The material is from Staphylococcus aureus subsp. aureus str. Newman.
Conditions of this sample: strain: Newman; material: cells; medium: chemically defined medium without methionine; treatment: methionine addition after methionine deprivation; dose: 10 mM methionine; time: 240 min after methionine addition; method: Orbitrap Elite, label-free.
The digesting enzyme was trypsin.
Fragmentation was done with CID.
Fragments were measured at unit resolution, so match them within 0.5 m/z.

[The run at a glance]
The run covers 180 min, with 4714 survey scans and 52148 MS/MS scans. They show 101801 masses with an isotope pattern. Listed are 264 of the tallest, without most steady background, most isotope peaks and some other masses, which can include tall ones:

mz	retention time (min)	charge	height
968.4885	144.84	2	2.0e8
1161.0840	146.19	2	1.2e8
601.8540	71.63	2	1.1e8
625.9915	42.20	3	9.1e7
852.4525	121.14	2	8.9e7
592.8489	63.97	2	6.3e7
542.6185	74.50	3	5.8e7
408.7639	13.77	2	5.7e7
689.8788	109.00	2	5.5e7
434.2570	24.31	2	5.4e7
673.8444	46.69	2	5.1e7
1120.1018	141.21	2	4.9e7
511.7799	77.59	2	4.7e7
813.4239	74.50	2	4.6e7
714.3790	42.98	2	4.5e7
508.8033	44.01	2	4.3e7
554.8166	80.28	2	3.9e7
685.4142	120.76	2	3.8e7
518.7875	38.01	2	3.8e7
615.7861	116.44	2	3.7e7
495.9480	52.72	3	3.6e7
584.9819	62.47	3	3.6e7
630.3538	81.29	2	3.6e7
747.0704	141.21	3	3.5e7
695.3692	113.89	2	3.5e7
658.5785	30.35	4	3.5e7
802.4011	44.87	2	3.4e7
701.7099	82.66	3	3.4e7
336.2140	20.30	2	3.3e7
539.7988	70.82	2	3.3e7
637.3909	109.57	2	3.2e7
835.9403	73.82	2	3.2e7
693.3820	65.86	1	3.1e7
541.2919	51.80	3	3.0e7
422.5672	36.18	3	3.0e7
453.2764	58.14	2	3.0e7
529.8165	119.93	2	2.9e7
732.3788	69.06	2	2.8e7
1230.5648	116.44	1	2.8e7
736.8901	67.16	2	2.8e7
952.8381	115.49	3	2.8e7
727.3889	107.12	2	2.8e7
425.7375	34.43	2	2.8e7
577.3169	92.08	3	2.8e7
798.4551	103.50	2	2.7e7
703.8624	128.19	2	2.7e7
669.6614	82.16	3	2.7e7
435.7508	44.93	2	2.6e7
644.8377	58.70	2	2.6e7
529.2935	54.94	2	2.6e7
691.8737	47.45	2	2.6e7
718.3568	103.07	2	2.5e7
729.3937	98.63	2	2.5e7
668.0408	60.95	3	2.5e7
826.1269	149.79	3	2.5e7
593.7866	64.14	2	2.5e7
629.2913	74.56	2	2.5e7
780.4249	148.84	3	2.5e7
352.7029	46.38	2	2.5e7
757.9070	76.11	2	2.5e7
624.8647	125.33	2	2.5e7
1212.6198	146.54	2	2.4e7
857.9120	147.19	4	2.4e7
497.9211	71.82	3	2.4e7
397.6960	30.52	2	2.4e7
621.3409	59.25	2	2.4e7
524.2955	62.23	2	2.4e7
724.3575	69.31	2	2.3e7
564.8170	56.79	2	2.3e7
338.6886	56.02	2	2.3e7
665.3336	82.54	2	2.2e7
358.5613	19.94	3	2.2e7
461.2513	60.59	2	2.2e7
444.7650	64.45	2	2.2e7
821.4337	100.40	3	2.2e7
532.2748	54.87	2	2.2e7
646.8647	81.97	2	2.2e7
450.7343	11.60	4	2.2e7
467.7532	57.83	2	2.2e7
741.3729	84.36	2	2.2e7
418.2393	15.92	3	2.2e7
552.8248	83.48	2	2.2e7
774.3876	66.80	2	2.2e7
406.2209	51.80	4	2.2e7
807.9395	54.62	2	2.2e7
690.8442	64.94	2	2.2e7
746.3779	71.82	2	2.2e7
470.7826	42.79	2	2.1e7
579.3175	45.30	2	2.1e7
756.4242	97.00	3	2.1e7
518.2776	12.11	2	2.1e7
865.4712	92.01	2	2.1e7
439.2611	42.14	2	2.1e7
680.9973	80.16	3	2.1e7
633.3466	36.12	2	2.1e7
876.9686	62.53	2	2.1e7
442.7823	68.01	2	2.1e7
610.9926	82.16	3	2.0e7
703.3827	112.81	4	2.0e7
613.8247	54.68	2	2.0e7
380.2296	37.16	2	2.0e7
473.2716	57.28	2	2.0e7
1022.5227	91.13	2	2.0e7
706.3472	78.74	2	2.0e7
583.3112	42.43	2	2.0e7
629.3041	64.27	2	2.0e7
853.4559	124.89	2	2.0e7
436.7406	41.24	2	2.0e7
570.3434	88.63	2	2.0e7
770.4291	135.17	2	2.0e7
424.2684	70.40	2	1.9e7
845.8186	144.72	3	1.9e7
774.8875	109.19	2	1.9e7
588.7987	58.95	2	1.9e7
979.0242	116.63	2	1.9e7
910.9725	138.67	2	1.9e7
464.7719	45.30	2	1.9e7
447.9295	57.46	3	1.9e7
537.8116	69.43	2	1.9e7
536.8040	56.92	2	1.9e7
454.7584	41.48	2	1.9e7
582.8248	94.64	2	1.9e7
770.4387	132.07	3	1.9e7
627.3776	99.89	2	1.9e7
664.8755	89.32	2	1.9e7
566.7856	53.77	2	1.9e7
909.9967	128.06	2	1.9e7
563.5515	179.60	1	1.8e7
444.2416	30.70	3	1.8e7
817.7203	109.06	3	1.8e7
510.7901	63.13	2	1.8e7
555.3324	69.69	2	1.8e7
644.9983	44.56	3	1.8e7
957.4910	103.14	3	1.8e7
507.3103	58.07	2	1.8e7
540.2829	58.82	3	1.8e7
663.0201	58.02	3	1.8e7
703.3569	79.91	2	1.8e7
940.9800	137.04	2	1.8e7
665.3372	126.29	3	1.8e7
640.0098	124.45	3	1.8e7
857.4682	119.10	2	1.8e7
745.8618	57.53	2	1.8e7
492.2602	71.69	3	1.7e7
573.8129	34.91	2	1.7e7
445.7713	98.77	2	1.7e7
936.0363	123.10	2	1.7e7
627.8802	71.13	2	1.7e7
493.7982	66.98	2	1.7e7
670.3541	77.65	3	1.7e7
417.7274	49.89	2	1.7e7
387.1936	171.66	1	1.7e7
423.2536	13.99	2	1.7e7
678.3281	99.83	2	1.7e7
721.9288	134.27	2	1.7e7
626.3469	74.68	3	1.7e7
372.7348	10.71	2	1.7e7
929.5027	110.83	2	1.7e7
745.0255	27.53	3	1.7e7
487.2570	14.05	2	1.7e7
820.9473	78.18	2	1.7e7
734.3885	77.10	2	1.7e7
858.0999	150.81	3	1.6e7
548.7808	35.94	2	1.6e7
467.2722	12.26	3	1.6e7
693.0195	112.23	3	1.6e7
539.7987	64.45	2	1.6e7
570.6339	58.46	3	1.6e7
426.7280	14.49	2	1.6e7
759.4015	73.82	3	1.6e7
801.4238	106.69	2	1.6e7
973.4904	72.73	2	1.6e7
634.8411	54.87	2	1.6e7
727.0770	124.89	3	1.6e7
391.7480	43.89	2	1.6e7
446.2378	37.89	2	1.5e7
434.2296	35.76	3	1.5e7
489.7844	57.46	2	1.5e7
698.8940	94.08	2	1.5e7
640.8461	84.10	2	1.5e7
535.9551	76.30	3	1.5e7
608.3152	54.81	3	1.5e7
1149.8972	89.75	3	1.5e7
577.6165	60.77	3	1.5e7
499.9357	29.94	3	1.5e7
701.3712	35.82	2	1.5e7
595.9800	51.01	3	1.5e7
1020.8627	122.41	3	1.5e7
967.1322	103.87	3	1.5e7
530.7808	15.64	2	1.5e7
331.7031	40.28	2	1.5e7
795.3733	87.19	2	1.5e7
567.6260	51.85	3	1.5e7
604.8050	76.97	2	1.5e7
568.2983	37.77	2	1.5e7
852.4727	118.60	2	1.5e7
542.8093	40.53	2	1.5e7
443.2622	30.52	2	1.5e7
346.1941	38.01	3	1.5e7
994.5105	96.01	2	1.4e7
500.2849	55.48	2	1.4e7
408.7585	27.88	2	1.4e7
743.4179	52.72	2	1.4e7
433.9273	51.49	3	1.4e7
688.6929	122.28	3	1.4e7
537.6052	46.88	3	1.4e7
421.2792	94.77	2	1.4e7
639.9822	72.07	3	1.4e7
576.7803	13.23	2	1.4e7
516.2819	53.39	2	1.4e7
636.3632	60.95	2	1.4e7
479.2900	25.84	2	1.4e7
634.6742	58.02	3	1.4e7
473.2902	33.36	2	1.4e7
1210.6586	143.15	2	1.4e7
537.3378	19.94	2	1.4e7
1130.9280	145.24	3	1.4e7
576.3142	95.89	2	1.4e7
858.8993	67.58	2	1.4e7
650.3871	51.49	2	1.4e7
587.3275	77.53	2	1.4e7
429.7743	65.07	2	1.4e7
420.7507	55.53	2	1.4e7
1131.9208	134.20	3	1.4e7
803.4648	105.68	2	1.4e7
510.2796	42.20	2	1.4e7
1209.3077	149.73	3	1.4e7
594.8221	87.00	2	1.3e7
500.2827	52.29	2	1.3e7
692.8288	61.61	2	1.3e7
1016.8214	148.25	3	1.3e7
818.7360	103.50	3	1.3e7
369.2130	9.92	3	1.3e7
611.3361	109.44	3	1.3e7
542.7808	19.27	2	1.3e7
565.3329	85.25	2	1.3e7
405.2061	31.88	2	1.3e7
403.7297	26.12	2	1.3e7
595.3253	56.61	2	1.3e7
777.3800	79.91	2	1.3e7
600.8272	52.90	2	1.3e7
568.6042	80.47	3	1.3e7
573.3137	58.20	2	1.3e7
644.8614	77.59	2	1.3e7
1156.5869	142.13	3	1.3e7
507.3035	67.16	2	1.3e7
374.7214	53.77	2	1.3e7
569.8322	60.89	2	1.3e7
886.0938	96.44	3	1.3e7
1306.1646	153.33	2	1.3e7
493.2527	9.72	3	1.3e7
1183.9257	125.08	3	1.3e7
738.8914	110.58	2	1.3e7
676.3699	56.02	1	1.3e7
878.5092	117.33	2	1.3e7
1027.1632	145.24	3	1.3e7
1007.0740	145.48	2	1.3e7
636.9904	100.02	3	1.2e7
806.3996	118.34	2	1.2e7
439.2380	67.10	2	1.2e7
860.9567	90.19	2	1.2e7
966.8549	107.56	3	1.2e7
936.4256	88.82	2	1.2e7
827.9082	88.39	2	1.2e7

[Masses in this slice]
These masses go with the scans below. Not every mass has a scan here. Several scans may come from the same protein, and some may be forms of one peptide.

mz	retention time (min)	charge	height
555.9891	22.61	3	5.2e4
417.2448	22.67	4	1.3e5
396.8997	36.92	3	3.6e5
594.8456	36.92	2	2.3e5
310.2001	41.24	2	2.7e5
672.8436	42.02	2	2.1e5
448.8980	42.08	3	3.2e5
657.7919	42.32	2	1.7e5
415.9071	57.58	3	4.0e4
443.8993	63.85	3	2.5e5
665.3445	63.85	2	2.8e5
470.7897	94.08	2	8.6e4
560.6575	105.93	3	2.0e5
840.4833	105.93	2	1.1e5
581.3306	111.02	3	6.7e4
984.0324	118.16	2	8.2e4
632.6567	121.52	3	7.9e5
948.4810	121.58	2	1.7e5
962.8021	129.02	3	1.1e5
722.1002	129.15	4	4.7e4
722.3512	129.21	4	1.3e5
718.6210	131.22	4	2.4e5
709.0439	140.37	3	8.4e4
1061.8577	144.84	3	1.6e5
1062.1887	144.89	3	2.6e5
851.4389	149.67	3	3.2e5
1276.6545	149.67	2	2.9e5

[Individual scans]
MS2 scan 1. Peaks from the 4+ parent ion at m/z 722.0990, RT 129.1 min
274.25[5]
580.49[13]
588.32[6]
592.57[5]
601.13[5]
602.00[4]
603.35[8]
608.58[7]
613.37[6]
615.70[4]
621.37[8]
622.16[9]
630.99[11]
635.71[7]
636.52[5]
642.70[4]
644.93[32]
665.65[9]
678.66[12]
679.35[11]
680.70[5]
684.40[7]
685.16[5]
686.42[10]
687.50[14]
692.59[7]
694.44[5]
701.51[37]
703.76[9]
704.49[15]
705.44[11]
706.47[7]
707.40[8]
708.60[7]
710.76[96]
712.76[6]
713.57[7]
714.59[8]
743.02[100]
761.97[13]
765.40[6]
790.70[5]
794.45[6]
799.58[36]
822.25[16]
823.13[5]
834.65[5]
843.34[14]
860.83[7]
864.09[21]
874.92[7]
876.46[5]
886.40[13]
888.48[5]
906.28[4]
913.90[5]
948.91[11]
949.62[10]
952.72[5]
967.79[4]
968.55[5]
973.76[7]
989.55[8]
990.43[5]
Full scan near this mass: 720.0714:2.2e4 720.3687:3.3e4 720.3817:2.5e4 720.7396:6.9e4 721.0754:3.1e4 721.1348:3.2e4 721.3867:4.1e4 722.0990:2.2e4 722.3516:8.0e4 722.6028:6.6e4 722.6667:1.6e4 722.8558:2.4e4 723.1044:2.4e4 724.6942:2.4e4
Peptide candidates:
1) NDEFDRVLGLELGADDYMTKPFSPR - 98%
From: Alkaline phosphatase synthesis transcriptional regulatory protein (phoP, A0A0H3KGZ9)
Annotation: b10^2 580.49 | y5 603.35 | b11^2 644.93 | b12^2 701.51 | y19^3 703.76 | y12^2 714.59 | y13^2 743.02 | b20^3 761.97 | b14^2 765.40 | y14^2 799.58 | y22^3 or b22^3 843.34 | y15^2 864.09 | b7 876.46 | y23^3 886.40 | y17^2 948.91 | b8 989.55 | b8 13C 990.43

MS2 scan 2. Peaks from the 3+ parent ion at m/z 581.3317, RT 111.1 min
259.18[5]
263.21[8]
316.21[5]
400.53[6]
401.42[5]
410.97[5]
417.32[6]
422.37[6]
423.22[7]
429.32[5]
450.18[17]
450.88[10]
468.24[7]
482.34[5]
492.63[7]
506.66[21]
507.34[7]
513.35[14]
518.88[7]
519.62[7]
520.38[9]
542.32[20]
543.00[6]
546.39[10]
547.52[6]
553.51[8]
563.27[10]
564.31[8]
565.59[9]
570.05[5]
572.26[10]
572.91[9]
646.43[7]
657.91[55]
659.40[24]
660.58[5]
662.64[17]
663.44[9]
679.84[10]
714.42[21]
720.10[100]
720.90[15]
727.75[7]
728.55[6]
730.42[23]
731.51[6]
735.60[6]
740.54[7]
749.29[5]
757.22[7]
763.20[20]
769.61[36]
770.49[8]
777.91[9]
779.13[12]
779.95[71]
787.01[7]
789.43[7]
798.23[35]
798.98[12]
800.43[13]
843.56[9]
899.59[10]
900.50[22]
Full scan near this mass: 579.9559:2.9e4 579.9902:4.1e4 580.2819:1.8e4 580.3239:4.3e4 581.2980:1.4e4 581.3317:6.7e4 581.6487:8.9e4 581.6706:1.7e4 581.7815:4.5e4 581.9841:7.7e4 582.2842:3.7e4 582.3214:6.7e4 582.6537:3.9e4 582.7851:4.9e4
Peptide candidates:
1) DRSTALGVVIAIEQAAK - 99%
From: NAD-specific glutamate dehydrogenase (gluD, Q99VD0)
Annotation: y4 417.32 | y8^2 422.37 | b9^2 450.18 | b11^2 542.32 | y5 546.39 | y6 659.40 | y6 13C 660.58 | y7 730.42 | y7 13C 731.51 | b15^2 763.20 | b16^2 798.23 | b8 800.43 | y8 843.56 | b9 899.59

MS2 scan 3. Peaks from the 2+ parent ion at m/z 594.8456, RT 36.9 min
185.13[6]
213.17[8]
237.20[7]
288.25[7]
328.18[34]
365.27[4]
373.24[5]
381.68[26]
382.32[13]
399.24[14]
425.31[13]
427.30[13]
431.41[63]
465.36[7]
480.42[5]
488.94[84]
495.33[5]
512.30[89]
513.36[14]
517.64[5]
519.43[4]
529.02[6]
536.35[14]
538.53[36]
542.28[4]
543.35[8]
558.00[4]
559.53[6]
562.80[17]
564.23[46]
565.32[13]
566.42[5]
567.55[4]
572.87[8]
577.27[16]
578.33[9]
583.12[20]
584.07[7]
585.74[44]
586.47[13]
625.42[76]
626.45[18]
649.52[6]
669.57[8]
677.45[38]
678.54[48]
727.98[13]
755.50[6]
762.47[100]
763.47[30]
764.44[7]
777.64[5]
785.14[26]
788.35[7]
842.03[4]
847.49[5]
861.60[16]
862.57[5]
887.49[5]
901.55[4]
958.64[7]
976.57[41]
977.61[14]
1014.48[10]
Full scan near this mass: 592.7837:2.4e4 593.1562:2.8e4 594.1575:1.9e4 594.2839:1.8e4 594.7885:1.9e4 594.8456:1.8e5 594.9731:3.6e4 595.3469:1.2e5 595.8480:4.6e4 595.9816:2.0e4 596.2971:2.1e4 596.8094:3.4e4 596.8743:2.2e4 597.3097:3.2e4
Peptide candidates:
1) IVDVHISHLR - 99%
From: Alkaline phosphatase synthesis transcriptional regulatory protein (phoP, A0A0H3KGZ9)
Annotation: a2 185.13 | b2 213.17 | y2 288.25 | b3 328.18 | y6^2 381.68 | a4 399.24 | y3 425.31 | b4 427.30 | y7^2 431.41 | y8^2 488.94 | y4-NH3 495.33 | y4 512.30 | y4 13C 513.36 | a5 536.35 | y9^2 538.53 | b5 564.23 | b5 13C 565.32 | precursor-H2O^2 585.74 | y5 625.42 | y5 13C 626.45 | a6 649.52 | b6 677.45 | y6 762.47 | y6 13C 763.47 | b7 764.44 | y7 861.60 | y7 13C 862.57 | b8 901.55 | y8-H2O 958.64 | y8 976.57 | y8 13C 977.61 | b9 1014.48

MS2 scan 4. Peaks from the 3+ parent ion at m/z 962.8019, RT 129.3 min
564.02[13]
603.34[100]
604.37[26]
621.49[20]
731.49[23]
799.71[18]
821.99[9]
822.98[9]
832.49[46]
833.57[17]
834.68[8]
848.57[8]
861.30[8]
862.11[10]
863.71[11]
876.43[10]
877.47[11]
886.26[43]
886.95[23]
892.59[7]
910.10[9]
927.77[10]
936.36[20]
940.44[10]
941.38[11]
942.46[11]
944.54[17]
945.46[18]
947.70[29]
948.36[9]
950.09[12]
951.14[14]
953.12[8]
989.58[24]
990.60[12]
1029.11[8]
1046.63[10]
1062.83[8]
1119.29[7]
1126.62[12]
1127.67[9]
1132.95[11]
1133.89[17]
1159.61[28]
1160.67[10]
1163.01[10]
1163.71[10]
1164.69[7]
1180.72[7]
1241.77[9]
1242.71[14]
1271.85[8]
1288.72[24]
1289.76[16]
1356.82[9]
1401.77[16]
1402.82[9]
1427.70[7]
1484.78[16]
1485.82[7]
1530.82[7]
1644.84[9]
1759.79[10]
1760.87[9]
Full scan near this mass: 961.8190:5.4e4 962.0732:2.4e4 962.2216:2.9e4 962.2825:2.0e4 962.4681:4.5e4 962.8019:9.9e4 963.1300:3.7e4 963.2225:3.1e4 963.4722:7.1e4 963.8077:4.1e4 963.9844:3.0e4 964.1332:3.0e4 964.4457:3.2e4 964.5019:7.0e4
Peptide candidates:
1) NDEFDRVLGLELGADDYMTKPFSPR at M+1 - 99%
From: Alkaline phosphatase synthesis transcriptional regulatory protein (phoP, A0A0H3KGZ9)
Annotation: y9^2 564.02 | y5 603.34 | y5 13C 604.37 | y10^2 621.49 | y6 731.49 | y14^2 799.71 | b15^2 822.98 | y7 832.49 | y7 13C 833.57 | a7 848.57 | b7 876.43 | y23^3 886.26 | b17-H2O^2 953.12 | b8 989.58 | b8 13C 990.60 | y9 1126.62 | y9 13C 1127.67 | b10 1159.61 | b10 13C 1160.67 | y10 1241.77 | b11 1288.72 | b11 13C 1289.76 | b12 1401.77 | b12 13C 1402.82 | y12 1427.70 | y13 1484.78 | y13 13C 1485.82 | b15 1644.84 | b16 1759.79 | b16 13C 1760.87

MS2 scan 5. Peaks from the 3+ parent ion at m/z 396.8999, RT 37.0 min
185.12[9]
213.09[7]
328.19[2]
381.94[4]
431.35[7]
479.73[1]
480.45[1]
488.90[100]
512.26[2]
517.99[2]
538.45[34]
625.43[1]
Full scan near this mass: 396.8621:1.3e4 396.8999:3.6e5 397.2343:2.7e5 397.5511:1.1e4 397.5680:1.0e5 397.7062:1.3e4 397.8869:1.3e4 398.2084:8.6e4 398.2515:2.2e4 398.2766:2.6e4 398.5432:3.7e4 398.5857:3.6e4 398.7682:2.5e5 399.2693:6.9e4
Same neutral mass as scan 3, in a different charge state and at about the same time. Recurring here: scan 3's b3, y4, y5, y6^2, y7^2, y8^2 and y9^2.
Peptide candidates:
1) IVDVHISHLR - 99%
From: Alkaline phosphatase synthesis transcriptional regulatory protein (phoP, A0A0H3KGZ9)
Annotation: a2 185.12 | b3 328.19 | y6^2 381.94 | y7^2 431.35 | y8^2 488.90 | y4 512.26 | y9^2 538.45 | y5 625.43

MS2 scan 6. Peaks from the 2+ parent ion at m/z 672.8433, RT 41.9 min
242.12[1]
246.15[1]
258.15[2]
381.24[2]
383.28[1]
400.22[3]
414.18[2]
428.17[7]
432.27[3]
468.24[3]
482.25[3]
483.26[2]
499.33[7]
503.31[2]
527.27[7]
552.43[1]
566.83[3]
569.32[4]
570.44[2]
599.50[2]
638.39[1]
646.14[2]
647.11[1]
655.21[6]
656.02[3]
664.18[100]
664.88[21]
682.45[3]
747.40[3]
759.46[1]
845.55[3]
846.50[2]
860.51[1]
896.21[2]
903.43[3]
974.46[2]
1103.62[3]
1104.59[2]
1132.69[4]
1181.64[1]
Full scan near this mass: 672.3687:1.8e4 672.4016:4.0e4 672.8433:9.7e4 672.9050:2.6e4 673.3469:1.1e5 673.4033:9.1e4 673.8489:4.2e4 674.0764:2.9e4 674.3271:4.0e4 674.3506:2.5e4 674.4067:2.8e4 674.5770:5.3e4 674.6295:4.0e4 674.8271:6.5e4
Peptide candidates:
1) QLEEYITSPHK - 99%
From: Uncharacterized protein (NWMN_0626, A0A0H3KBD2)
Annotation: y3 381.24 | y4 468.24 | b4-H2O 482.25 | y5 569.32 | y5 13C 570.44 | precursor-H2O^2 664.18 | y6 682.45 | y7 845.55 | y7 13C 846.50 | y9 1103.62 | y9 13C 1104.59

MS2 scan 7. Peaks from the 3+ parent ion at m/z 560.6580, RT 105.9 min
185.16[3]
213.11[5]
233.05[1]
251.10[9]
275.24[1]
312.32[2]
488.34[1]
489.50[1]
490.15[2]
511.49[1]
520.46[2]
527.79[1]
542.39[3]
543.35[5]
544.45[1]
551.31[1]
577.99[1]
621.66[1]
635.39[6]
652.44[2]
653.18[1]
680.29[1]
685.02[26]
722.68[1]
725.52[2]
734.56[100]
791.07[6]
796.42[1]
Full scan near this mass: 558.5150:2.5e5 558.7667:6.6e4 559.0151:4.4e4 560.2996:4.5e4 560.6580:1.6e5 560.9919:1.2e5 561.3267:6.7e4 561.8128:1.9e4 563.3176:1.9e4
Peptide candidates:
1) VLVVDDEHSIVTLLK - 90%
From: Alkaline phosphatase synthesis transcriptional regulatory protein (phoP, A0A0H3KGZ9)
Annotation: a2 185.16 | b2 213.11 | y11^2 635.39 | y12^2 685.02 | y13^2 734.56 | y14^2 791.07

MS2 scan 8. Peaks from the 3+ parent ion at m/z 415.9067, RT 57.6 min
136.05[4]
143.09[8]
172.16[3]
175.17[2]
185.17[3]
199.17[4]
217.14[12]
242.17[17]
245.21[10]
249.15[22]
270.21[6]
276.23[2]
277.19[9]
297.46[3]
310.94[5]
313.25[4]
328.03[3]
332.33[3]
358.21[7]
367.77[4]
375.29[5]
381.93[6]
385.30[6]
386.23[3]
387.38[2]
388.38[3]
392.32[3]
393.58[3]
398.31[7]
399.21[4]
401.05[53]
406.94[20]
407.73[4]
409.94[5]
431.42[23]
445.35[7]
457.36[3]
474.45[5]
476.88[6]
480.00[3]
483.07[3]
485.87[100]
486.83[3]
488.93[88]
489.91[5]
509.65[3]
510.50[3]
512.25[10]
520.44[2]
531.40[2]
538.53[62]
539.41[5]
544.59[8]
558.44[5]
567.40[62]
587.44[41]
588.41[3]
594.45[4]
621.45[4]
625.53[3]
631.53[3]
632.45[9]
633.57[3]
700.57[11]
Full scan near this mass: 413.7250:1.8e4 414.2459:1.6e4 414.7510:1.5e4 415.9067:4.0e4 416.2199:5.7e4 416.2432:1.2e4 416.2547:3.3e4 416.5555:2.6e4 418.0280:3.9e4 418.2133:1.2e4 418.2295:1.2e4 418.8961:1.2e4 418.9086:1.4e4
Against scan 5, the neutral mass is about 57.02 Da heavier. Recurring here: scan 5's y4, y5, y7^2, y8^2 and y9^2. Moved by the same mass: scan 5's b3 to 385.30.
Peptide candidates:
1) [Carbamidomethyl]-IVDVHISHLR - 80%
From: Alkaline phosphatase synthesis transcriptional regulatory protein (phoP, A0A0H3KGZ9), if the peptide is right
Annotation: a1 143.09 | y1 175.17 | a2 242.17 | b3 385.30 | y7^2 431.42 | y8^2 488.93 | y4 512.25 | y9^2 538.53 | b5 621.45 | y5 625.53

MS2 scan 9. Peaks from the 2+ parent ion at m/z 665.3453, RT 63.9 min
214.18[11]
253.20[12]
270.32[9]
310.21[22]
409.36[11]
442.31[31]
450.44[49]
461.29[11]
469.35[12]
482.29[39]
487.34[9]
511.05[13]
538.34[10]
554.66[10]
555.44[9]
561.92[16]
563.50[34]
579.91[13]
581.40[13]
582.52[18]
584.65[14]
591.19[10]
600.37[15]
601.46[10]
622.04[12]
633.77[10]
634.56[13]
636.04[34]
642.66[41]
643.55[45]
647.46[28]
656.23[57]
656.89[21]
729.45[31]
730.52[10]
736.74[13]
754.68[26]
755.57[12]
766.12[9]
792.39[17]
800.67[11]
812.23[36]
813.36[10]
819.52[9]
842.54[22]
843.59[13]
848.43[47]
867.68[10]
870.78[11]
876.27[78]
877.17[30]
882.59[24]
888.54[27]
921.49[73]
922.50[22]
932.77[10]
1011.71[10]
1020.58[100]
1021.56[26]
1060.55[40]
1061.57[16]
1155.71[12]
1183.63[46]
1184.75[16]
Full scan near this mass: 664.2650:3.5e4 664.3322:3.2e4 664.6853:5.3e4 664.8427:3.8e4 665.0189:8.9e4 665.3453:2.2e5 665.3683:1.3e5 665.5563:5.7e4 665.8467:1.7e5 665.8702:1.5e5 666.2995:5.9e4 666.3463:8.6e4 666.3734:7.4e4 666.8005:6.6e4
Peptide candidates:
1) IRPDYFEVYK - 99%
From: Alkaline phosphatase synthesis transcriptional regulatory protein (phoP, A0A0H3KGZ9)
Annotation: b2-NH3 253.20 | b2 270.32 | y2 310.21 | y3 409.36 | b4 482.29 | y4 538.34 | precursor-H2O^2 656.23 | b6 792.39 | y6 848.43 | b7 921.49 | b7 13C 922.50 | b8 1020.58 | b8 13C 1021.56 | y8 1060.55 | y8 13C 1061.57 | b9 1183.63 | b9 13C 1184.75

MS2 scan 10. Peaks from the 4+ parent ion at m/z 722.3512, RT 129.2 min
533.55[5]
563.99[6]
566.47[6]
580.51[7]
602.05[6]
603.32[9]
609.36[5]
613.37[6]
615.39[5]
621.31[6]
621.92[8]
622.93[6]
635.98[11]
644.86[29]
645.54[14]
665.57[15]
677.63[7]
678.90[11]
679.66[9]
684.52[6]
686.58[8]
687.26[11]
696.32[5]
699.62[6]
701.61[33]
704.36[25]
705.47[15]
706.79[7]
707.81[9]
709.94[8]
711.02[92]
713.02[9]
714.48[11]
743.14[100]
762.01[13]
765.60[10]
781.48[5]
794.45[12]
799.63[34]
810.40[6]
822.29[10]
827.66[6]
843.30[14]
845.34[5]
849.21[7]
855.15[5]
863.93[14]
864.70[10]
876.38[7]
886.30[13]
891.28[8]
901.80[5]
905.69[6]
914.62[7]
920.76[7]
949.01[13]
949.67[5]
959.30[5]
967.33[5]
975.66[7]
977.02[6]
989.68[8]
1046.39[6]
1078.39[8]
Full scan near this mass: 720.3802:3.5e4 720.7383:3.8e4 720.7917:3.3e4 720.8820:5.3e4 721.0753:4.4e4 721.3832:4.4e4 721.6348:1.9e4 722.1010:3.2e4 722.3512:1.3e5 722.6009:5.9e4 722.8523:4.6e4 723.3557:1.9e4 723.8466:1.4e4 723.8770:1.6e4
Peptide candidates:
1) NDEFDRVLGLELGADDYMTKPFSPR at M+1 - 98%
From: Alkaline phosphatase synthesis transcriptional regulatory protein (phoP, A0A0H3KGZ9)
Annotation: y5 603.32 | b11^2 644.86 | y11^2 678.90 | b12^2 701.61 | y12^2 or y6-NH3 714.48 | y13^2 743.14 | b20^3 762.01 | b14^2 765.60 | y21^3 or b21^3 794.45 | y14^2 799.63 | y22^3 or b22^3 843.30 | y15^2 863.93 | b7 876.38 | y23^3 886.30 | y17^2 949.01 | b9 1046.39

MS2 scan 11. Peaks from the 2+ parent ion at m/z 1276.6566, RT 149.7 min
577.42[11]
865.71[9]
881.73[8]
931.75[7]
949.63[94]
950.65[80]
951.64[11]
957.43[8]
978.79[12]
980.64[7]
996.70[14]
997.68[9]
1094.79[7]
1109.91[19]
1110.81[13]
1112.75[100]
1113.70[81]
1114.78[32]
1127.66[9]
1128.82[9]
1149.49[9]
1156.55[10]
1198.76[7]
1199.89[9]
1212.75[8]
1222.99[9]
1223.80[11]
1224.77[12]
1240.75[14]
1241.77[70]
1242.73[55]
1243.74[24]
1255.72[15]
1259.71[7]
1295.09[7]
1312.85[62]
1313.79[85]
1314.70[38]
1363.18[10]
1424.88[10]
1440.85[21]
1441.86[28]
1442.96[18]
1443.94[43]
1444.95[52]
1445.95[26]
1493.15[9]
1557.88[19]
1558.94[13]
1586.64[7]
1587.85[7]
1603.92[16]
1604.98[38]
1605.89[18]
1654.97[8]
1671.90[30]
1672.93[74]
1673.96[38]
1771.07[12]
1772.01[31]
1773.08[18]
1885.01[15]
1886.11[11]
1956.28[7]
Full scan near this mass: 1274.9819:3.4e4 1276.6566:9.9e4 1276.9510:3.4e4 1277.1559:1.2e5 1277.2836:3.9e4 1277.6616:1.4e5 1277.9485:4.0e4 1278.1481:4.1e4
Peptide candidates:
1) IEIQNALVDLMAEYPFQEISTK - 90%
From: Transcriptional regulator TetR family protein (NWMN_2255, A0A0H3KER2)
Annotation: y5 577.42 | b8 881.73 | y8-H2O 931.75 | y8 949.63 | b9 996.70 | b9 13C 997.68 | y9-H2O 1094.79 | b10 1109.91 | b10 13C 1110.81 | y9 1112.75 | y9 13C 1113.70 | a11 1212.75 | b11-NH3 or y10-H2O 1223.80 | y10-NH3 1224.77 | b11 1240.75 | y10 1241.77 | y10 13C 1242.73 | y11 1312.85 | b13 1440.85 | y12 1443.94 | b14 1603.92 | y14-NH3 1654.97 | y14 1671.90 | y15 1771.07

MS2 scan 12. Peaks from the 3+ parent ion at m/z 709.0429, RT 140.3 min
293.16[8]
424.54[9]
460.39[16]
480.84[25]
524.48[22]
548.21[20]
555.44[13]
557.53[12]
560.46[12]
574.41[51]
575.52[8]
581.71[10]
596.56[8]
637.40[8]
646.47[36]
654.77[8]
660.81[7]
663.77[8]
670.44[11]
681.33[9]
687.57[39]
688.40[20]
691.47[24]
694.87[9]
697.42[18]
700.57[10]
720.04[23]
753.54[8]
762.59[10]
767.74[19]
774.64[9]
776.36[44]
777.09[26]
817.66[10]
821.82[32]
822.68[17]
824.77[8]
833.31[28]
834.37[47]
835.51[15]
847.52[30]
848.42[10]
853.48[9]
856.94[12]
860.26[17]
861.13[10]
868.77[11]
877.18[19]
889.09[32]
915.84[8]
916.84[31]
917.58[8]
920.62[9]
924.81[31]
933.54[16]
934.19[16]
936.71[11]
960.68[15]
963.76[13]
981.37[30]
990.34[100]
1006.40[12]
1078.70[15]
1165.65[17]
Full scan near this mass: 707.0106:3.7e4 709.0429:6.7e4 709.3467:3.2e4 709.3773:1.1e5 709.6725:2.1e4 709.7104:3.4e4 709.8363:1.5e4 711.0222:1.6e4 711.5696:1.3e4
Peptide candidates:
1) SRPTIYEISDEFLNSIIK - 99%
From: Uncharacterized protein (NWMN_1504, A0A0H3K8G4)
Annotation: b7^2 424.54 | y4 460.39 | b8^2 480.84 | b9^2 524.48 | b5 555.44 | y5 574.41 | y5 13C 575.52 | b10^2 581.71 | b11-H2O^2 637.40 | b11^2 646.47 | y6-NH3 670.44 | y6 687.57 | y6 13C 688.40 | b12^2 720.04 | b13^2 776.36 | y7 834.37 | y7 13C 835.51 | b7 847.52 | b7 13C 848.42 | b15^2 877.18 | b16-H2O^2 924.81 | b16^2 933.54 | b8 960.68 | y8 963.76 | b17^2 990.34 | y9 1078.70 | y10 1165.65

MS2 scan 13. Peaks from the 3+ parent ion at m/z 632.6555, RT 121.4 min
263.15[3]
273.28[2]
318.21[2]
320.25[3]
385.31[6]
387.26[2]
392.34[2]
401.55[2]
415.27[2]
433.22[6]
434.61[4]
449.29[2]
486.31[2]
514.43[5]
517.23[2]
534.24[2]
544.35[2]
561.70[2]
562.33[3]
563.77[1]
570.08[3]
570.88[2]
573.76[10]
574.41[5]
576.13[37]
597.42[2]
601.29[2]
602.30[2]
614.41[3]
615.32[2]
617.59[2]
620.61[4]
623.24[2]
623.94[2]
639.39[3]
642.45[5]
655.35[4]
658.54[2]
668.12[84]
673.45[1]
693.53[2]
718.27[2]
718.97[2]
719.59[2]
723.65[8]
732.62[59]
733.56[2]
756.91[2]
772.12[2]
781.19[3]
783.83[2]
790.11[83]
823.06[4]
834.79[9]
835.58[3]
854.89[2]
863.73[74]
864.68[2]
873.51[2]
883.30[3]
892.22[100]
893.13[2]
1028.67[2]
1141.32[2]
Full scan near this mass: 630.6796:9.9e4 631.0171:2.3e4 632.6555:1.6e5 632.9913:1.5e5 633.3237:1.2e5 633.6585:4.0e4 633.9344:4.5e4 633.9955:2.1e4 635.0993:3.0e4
Peptide candidates:
1) LGFDEGMYDLIKEPLR - 99%
From: NAD-specific glutamate dehydrogenase (gluD, Q99VD0)
Annotation: y3 385.31 | b4-H2O 415.27 | b4 433.22 | y4 514.43 | b5-H2O 544.35 | b5 562.33 | y9^2 573.76 | y14^3 576.13 | b6-H2O 601.29 | y10^2 639.39 | y5 642.45 | y11^2 668.12 | y12-H2O^2 723.65 | y12^2 732.62 | y13^2 790.11 | y14^2 863.73 | y15^2 892.22

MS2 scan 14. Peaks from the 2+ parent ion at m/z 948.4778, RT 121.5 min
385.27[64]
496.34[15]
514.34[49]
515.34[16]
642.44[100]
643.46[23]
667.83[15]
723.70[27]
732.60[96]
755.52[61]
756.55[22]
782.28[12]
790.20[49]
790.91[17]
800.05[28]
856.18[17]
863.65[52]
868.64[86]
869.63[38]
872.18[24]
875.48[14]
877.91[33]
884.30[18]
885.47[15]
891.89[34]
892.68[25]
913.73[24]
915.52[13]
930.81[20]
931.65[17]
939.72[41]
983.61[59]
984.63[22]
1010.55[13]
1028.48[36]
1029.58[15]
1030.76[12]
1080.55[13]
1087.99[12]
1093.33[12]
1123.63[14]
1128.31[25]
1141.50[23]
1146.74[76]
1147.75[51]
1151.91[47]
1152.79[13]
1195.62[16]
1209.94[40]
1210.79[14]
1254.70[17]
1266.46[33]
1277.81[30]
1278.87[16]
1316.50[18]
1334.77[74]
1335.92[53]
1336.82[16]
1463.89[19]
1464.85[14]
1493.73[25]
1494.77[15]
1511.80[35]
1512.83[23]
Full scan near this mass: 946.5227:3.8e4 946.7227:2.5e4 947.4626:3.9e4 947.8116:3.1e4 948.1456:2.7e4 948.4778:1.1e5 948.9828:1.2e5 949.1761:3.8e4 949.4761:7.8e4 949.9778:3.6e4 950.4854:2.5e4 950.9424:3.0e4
The same neutral mass as scan 13, in a different charge state and at about the same time. Shared peaks include scan 13's y3, y4, y5, y11^2, y12^2, y13^2, y14^2 and y15^2.
Peptide candidates:
1) LGFDEGMYDLIKEPLR - 90%
From: NAD-specific glutamate dehydrogenase (gluD, Q99VD0)
Annotation: y3 385.27 | y4-H2O 496.34 | y4 514.34 | y4 13C 515.34 | y5 642.44 | y5 13C 643.46 | y11^2 667.83 | y12^2 732.60 | y6 755.52 | y6 13C 756.55 | y13^2 790.20 | y14^2 863.65 | y7 868.64 | y7 13C 869.63 | y15^2 891.89 | precursor-H2O^2 939.72 | y8 983.61 | y8 13C 984.63 | b9 1028.48 | b9 13C 1029.58 | b10-H2O 1123.63 | b10 1141.50 | y9 1146.74 | y9 13C 1147.75 | b11 1254.70 | y10 1277.81 | y10 13C 1278.87 | y11 1334.77 | y11 13C 1335.92 | y12 1463.89 | y12 13C 1464.85 | b13-H2O 1493.73 | b13 1511.80 | b13 13C 1512.83

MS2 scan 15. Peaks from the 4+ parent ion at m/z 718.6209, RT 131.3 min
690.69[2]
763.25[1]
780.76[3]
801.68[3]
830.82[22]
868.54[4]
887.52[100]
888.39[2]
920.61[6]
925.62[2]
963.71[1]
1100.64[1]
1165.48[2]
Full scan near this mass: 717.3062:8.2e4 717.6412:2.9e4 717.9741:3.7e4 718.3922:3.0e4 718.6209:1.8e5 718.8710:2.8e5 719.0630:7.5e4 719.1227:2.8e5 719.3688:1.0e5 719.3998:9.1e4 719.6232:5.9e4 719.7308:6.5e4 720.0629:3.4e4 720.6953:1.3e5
Peptide candidates:
1) IVGISDAYGALHDPNGLDIDYLLDRR - 90%
From: NAD-specific glutamate dehydrogenase (gluD, Q99VD0)
Annotation: y13^2 780.76 | y21^3 801.68 | y22^3 830.82 | y23^3 868.54 | y24^3 887.52

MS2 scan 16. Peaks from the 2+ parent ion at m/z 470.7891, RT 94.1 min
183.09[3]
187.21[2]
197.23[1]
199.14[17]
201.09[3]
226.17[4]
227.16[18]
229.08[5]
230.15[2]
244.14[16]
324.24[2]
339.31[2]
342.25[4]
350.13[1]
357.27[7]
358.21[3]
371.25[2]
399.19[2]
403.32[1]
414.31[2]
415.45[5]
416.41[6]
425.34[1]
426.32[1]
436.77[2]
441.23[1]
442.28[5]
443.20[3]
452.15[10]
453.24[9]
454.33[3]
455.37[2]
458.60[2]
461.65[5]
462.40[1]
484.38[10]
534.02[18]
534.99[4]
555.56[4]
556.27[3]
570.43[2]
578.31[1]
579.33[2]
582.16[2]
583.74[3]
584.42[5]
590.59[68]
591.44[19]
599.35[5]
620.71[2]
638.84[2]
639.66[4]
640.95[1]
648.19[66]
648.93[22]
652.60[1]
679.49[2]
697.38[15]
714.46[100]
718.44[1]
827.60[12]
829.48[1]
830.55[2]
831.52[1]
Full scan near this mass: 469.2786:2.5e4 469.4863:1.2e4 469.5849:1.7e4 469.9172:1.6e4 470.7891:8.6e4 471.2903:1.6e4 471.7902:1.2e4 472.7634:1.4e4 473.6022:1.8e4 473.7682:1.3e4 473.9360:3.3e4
Peptide candidates:
1) ILDELIPK - 99%
From: Uncharacterized protein (NWMN_1504, A0A0H3K8G4)
Annotation: a2 199.14 | y2-H2O 226.17 | b2 227.16 | y2 244.14 | b3 342.25 | y3 357.27 | b5 584.42 | y5 599.35 | b6 697.38 | y6 714.46 | y7 827.60

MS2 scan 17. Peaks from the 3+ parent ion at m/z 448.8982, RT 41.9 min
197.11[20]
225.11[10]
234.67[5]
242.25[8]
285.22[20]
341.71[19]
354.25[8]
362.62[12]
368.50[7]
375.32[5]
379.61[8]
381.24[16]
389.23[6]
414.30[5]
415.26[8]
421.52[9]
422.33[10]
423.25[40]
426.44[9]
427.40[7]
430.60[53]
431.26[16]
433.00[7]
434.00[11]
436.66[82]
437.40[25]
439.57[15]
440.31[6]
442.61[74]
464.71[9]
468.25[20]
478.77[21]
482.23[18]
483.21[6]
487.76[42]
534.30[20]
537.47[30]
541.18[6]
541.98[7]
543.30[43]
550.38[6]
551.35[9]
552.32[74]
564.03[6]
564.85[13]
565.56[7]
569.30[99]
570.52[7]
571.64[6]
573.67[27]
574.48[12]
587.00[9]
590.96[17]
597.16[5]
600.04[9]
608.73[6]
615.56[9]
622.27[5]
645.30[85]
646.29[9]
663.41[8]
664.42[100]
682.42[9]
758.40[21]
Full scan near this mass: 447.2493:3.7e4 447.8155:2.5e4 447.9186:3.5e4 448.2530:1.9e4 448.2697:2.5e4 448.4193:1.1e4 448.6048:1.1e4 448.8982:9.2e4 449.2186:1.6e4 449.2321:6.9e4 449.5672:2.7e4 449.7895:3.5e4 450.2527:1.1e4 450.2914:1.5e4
Same neutral mass as scan 6, at another charge and at about the same time. Shared peaks include scan 6's y3, y4, y5 and y6.
Peptide candidates:
1) QLEEYITSPHK - 99%
From: Uncharacterized protein (NWMN_0626, A0A0H3KBD2)
Annotation: b2-NH3 225.11 | y4^2 234.67 | b2 242.25 | y5^2 285.22 | y6^2 341.71 | b3-NH3 354.25 | y3 381.24 | y7^2 423.25 | b7^2 439.57 | y4 468.25 | b4-H2O 482.23 | y8^2 487.76 | y9^2 552.32 | y5 569.30 | b10-H2O^2 590.96 | b10^2 or y10-H2O^2 600.04 | y10^2 608.73 | b5 663.41 | y6 682.42

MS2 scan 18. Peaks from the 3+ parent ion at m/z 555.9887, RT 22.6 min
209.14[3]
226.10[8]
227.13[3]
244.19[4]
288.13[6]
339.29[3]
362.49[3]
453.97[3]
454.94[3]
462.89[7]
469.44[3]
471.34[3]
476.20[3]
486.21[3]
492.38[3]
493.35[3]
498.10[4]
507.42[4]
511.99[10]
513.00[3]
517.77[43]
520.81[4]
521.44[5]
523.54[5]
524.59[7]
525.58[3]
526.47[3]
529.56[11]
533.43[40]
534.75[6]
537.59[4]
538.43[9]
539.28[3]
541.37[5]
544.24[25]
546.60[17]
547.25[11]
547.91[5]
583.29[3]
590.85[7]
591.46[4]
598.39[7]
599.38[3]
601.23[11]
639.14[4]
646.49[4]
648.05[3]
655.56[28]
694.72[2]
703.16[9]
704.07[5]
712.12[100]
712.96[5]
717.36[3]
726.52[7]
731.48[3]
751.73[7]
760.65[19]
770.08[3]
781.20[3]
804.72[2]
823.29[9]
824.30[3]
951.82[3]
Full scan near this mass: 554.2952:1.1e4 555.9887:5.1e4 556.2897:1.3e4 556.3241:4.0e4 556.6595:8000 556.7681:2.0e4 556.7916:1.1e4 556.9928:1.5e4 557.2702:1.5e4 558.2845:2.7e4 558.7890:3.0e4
Peptide candidates:
1) DKLEDNPKKPQLIK - 99%
From: Alkaline phosphatase synthesis transcriptional regulatory protein (phoP, A0A0H3KGZ9)
Annotation: b2-H2O 226.10 | b2 244.19 | b4 486.21 | y13-H2O^3 or y13-NH3^3 511.99 | y13^3 517.77 | y9^2 533.43 | y10^2 590.85 | y5 598.39 | y5 13C 599.38 | b5 601.23 | y11^2 655.56 | y12-H2O^2 703.16 | y12^2 712.12 | y6 726.52 | b13^2 760.65

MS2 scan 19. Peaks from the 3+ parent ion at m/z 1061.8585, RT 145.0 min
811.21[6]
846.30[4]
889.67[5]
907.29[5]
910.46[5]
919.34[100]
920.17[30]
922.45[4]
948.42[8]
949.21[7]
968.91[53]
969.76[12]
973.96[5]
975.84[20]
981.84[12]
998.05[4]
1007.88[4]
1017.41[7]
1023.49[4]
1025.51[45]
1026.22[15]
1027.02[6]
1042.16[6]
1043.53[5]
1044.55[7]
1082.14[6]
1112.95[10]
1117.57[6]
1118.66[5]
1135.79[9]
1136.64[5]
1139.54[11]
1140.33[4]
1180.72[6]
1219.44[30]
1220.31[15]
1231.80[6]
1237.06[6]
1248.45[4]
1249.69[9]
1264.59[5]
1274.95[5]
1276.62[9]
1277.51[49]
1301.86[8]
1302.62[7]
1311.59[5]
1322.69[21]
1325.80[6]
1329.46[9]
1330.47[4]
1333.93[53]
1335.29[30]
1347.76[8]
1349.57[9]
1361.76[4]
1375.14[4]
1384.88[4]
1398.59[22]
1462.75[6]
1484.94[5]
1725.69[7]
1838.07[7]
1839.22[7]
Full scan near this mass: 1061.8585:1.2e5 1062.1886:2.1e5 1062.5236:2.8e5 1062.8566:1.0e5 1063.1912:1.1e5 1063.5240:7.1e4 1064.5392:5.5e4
Peptide candidates:
1) ELFELDC[Carbamidomethyl]DILVPAAISNQITEDNAHDIK - 90%
From: NAD-specific glutamate dehydrogenase (gluD, Q99VD0)
Annotation: b7 907.29 | y17^2 919.34 | y18^2 968.91 | y19^2 1025.51 | b20-H2O^2 1112.95 | b9-H2O 1117.57 | b9-H2O 13C 1118.66 | y21^2 1139.54 | y22^2 1219.44 | b10 1248.45 | y23^2 1276.62 | b11-H2O 1329.46 | b11-H2O 13C 1330.47 | b11 1347.76

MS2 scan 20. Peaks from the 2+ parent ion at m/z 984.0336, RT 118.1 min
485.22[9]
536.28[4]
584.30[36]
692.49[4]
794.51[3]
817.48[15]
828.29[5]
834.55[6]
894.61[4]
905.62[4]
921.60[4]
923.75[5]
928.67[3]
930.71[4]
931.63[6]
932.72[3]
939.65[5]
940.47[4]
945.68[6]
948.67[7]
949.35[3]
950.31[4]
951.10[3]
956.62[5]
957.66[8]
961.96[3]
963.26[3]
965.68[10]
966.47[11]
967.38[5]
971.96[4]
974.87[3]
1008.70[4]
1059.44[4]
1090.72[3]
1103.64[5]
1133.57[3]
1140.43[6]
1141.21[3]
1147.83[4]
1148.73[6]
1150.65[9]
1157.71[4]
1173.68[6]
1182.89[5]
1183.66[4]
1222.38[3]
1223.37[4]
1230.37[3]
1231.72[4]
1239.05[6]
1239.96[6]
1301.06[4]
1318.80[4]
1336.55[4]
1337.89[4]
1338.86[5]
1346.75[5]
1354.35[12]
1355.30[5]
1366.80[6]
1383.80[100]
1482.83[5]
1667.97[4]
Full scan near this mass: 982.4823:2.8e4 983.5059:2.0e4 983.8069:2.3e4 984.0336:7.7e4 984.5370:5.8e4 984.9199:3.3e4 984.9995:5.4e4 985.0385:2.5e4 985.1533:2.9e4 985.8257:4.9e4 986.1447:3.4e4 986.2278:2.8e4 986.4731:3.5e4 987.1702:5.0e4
Peptide candidates:
1) [Carbamidomethyl]-IEANVPLNNQPALELFK - 70%
From: Uncharacterized protein (NWMN_0626, A0A0H3KBD2), if the peptide is right
Annotation: b4 485.22 | y4 536.28 | b5 584.30 | y12^2 692.49 | b7 794.51 | y7 817.48 | y15^2 834.55 | y8 945.68 | b10-NH3 1133.57 | b10 1150.65 | y10 1173.68 | b12 1318.80 | y12-NH3 1366.80 | y12 1383.80 | y13 1482.83 | y15 1667.97

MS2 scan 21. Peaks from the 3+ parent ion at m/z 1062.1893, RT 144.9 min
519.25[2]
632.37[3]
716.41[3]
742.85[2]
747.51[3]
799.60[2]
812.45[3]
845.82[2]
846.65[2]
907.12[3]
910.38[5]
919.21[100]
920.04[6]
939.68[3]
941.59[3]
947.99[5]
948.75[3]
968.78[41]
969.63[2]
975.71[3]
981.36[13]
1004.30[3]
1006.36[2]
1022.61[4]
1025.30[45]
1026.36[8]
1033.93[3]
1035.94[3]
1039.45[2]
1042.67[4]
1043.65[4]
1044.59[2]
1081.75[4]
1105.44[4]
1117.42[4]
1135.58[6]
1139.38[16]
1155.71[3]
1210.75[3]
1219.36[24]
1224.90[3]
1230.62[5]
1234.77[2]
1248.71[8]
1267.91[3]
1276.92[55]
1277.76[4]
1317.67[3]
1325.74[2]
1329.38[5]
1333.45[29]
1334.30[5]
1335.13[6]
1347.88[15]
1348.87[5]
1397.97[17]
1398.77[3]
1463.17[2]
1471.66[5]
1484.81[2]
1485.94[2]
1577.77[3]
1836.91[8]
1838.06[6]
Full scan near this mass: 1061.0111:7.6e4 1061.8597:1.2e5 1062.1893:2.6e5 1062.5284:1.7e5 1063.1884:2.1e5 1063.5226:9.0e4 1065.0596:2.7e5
Peptide candidates:
1) ELFELDC[Carbamidomethyl]DILVPAAISNQITEDNAHDIK at M+1 - 60%
2) ELFELDC[Carbamidomethyl]DILVPAAISN[Deamidated]QITEDNAHDIK - 20%
3) ELFELDC[Carbamidomethyl]DILVPAAISNQ[Deamidated]ITEDNAHDIK - 10%
From: NAD-specific glutamate dehydrogenase (gluD, Q99VD0)
Annotation under the best match: b4 519.25 | b5 632.37 | b6 747.51 | y14^2 799.60 | y7 812.45 | y17^2 919.21 | y8 941.59 | y18^2 968.78 | y26^3 981.36 | b8 1022.61 | y19^2 1025.30 | y9 1042.67 | y20^2 1081.75 | b9 1135.58 | y21^2 1139.38 | y10 1155.71 | y22^2 1219.36 | b10-H2O 1230.62 | b10 1248.71 | y23^2 1276.92 | y24^2 1333.45 | b11 1347.88 | b11 13C 1348.87 | y25^2 or y12 1397.97 | y13 1484.81 | y13 13C 1485.94 | y17 1836.91 | y17 13C 1838.06

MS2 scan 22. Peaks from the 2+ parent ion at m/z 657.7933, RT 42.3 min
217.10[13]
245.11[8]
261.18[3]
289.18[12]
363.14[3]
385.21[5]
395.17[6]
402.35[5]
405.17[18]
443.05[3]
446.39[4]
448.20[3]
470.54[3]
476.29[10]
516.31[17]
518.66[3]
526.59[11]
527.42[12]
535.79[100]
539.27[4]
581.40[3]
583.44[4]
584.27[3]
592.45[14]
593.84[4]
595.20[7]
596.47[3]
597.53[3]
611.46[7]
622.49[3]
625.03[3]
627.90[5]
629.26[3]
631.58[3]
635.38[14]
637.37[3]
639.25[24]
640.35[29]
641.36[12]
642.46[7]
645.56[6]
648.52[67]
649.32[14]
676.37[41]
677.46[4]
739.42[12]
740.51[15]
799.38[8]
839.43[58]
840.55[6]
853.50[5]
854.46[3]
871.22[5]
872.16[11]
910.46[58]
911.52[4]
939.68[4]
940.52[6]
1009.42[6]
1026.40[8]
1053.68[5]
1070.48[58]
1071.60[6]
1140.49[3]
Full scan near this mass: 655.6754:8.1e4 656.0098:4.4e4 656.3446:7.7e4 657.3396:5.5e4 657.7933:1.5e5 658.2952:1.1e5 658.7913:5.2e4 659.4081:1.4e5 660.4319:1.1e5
Peptide candidates:
1) MIC[Carbamidomethyl]AYC[Carbamidomethyl]NINR - 99%
From: Transcriptional regulator TetR family protein (NWMN_2255, A0A0H3KER2)
Annotation: a2 217.10 | b2 245.11 | y2 289.18 | y3-NH3 385.21 | y3 402.35 | b3 405.17 | a4 448.20 | b4 476.29 | y4 516.31 | y8^2 535.79 | y9^2 592.45 | b5 639.25 | precursor-H2O^2 648.52 | y5 676.37 | y5 13C 677.46 | b6 799.38 | y6 839.43 | y6 13C 840.55 | y7 910.46 | y7 13C 911.52 | b8-NH3 1009.42 | b8 1026.40 | y8 1070.48 | y8 13C 1071.60 | b9 1140.49

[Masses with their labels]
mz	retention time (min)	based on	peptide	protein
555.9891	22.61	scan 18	DKLEDNPKKPQLIK	phoP
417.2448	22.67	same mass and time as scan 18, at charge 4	DKLEDNPKKPQLIK	phoP
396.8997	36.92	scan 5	IVDVHISHLR	phoP
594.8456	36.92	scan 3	IVDVHISHLR	phoP
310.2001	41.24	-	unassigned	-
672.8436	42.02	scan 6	QLEEYITSPHK	Uncharacterized protein (A0A0H3KBD2)
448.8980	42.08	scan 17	QLEEYITSPHK	Uncharacterized protein (A0A0H3KBD2)
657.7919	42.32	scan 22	MIC[Carbamidomethyl]AYC[Carbamidomethyl]NINR	Transcriptional regulator TetR family protein (A0A0H3KER2)
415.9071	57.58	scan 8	[Carbamidomethyl]-IVDVHISHLR (uncertain)	phoP, if the peptide is right
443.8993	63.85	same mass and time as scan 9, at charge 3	IRPDYFEVYK	phoP
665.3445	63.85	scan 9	IRPDYFEVYK	phoP
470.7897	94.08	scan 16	ILDELIPK	Uncharacterized protein (A0A0H3K8G4)
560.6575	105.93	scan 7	VLVVDDEHSIVTLLK	phoP
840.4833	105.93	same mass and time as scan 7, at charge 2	VLVVDDEHSIVTLLK	phoP
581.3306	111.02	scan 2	DRSTALGVVIAIEQAAK	gluD
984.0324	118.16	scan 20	[Carbamidomethyl]-IEANVPLNNQPALELFK (uncertain)	Uncharacterized protein (A0A0H3KBD2), if the peptide is right
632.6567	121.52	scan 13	LGFDEGMYDLIKEPLR	gluD
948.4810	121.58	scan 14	LGFDEGMYDLIKEPLR	gluD
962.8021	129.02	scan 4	NDEFDRVLGLELGADDYMTKPFSPR at M+1	phoP
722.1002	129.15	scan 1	NDEFDRVLGLELGADDYMTKPFSPR	phoP
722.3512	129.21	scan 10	NDEFDRVLGLELGADDYMTKPFSPR at M+1	phoP
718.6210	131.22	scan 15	IVGISDAYGALHDPNGLDIDYLLDRR	gluD
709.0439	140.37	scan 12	SRPTIYEISDEFLNSIIK	Uncharacterized protein (A0A0H3K8G4)
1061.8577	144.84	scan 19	ELFELDC[Carbamidomethyl]DILVPAAISNQITEDNAHDIK	gluD
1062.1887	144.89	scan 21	ELFELDC[Carbamidomethyl]DILVPAAISNQITEDNAHDIK at M+1 (modification uncertain)	gluD
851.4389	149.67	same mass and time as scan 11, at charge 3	IEIQNALVDLMAEYPFQEISTK	Transcriptional regulator TetR family protein (A0A0H3KER2)
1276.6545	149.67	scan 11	IEIQNALVDLMAEYPFQEISTK	Transcriptional regulator TetR family protein (A0A0H3KER2)

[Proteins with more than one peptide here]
- Scans 1, 3, 4, 5, 7, 9, 10 and 18: 5 peptides of Alkaline phosphatase synthesis transcriptional regulatory protein (phoP, A0A0H3KGZ9). These scans cover residues 5-19, 84-108, 141-150 and 196-219 of its 234 residues. Scan 8 may belong here too.
- Scans 2, 13, 14, 15, 19 and 21: 4 peptides of NAD-specific glutamate dehydrogenase (gluD, Q99VD0). These scans cover residues 22-37, 187-203, 237-262 and 280-307 of its 414 residues.
- Scans 11 and 22: 2 peptides of Transcriptional regulator TetR family protein (NWMN_2255, A0A0H3KER2). These scans cover residues 7-38 of its 183 residues.
- Scans 12 and 16: 2 peptides of Uncharacterized protein (NWMN_1504, A0A0H3K8G4). These scans cover residues 311-318 and 389-406 of its 406 residues.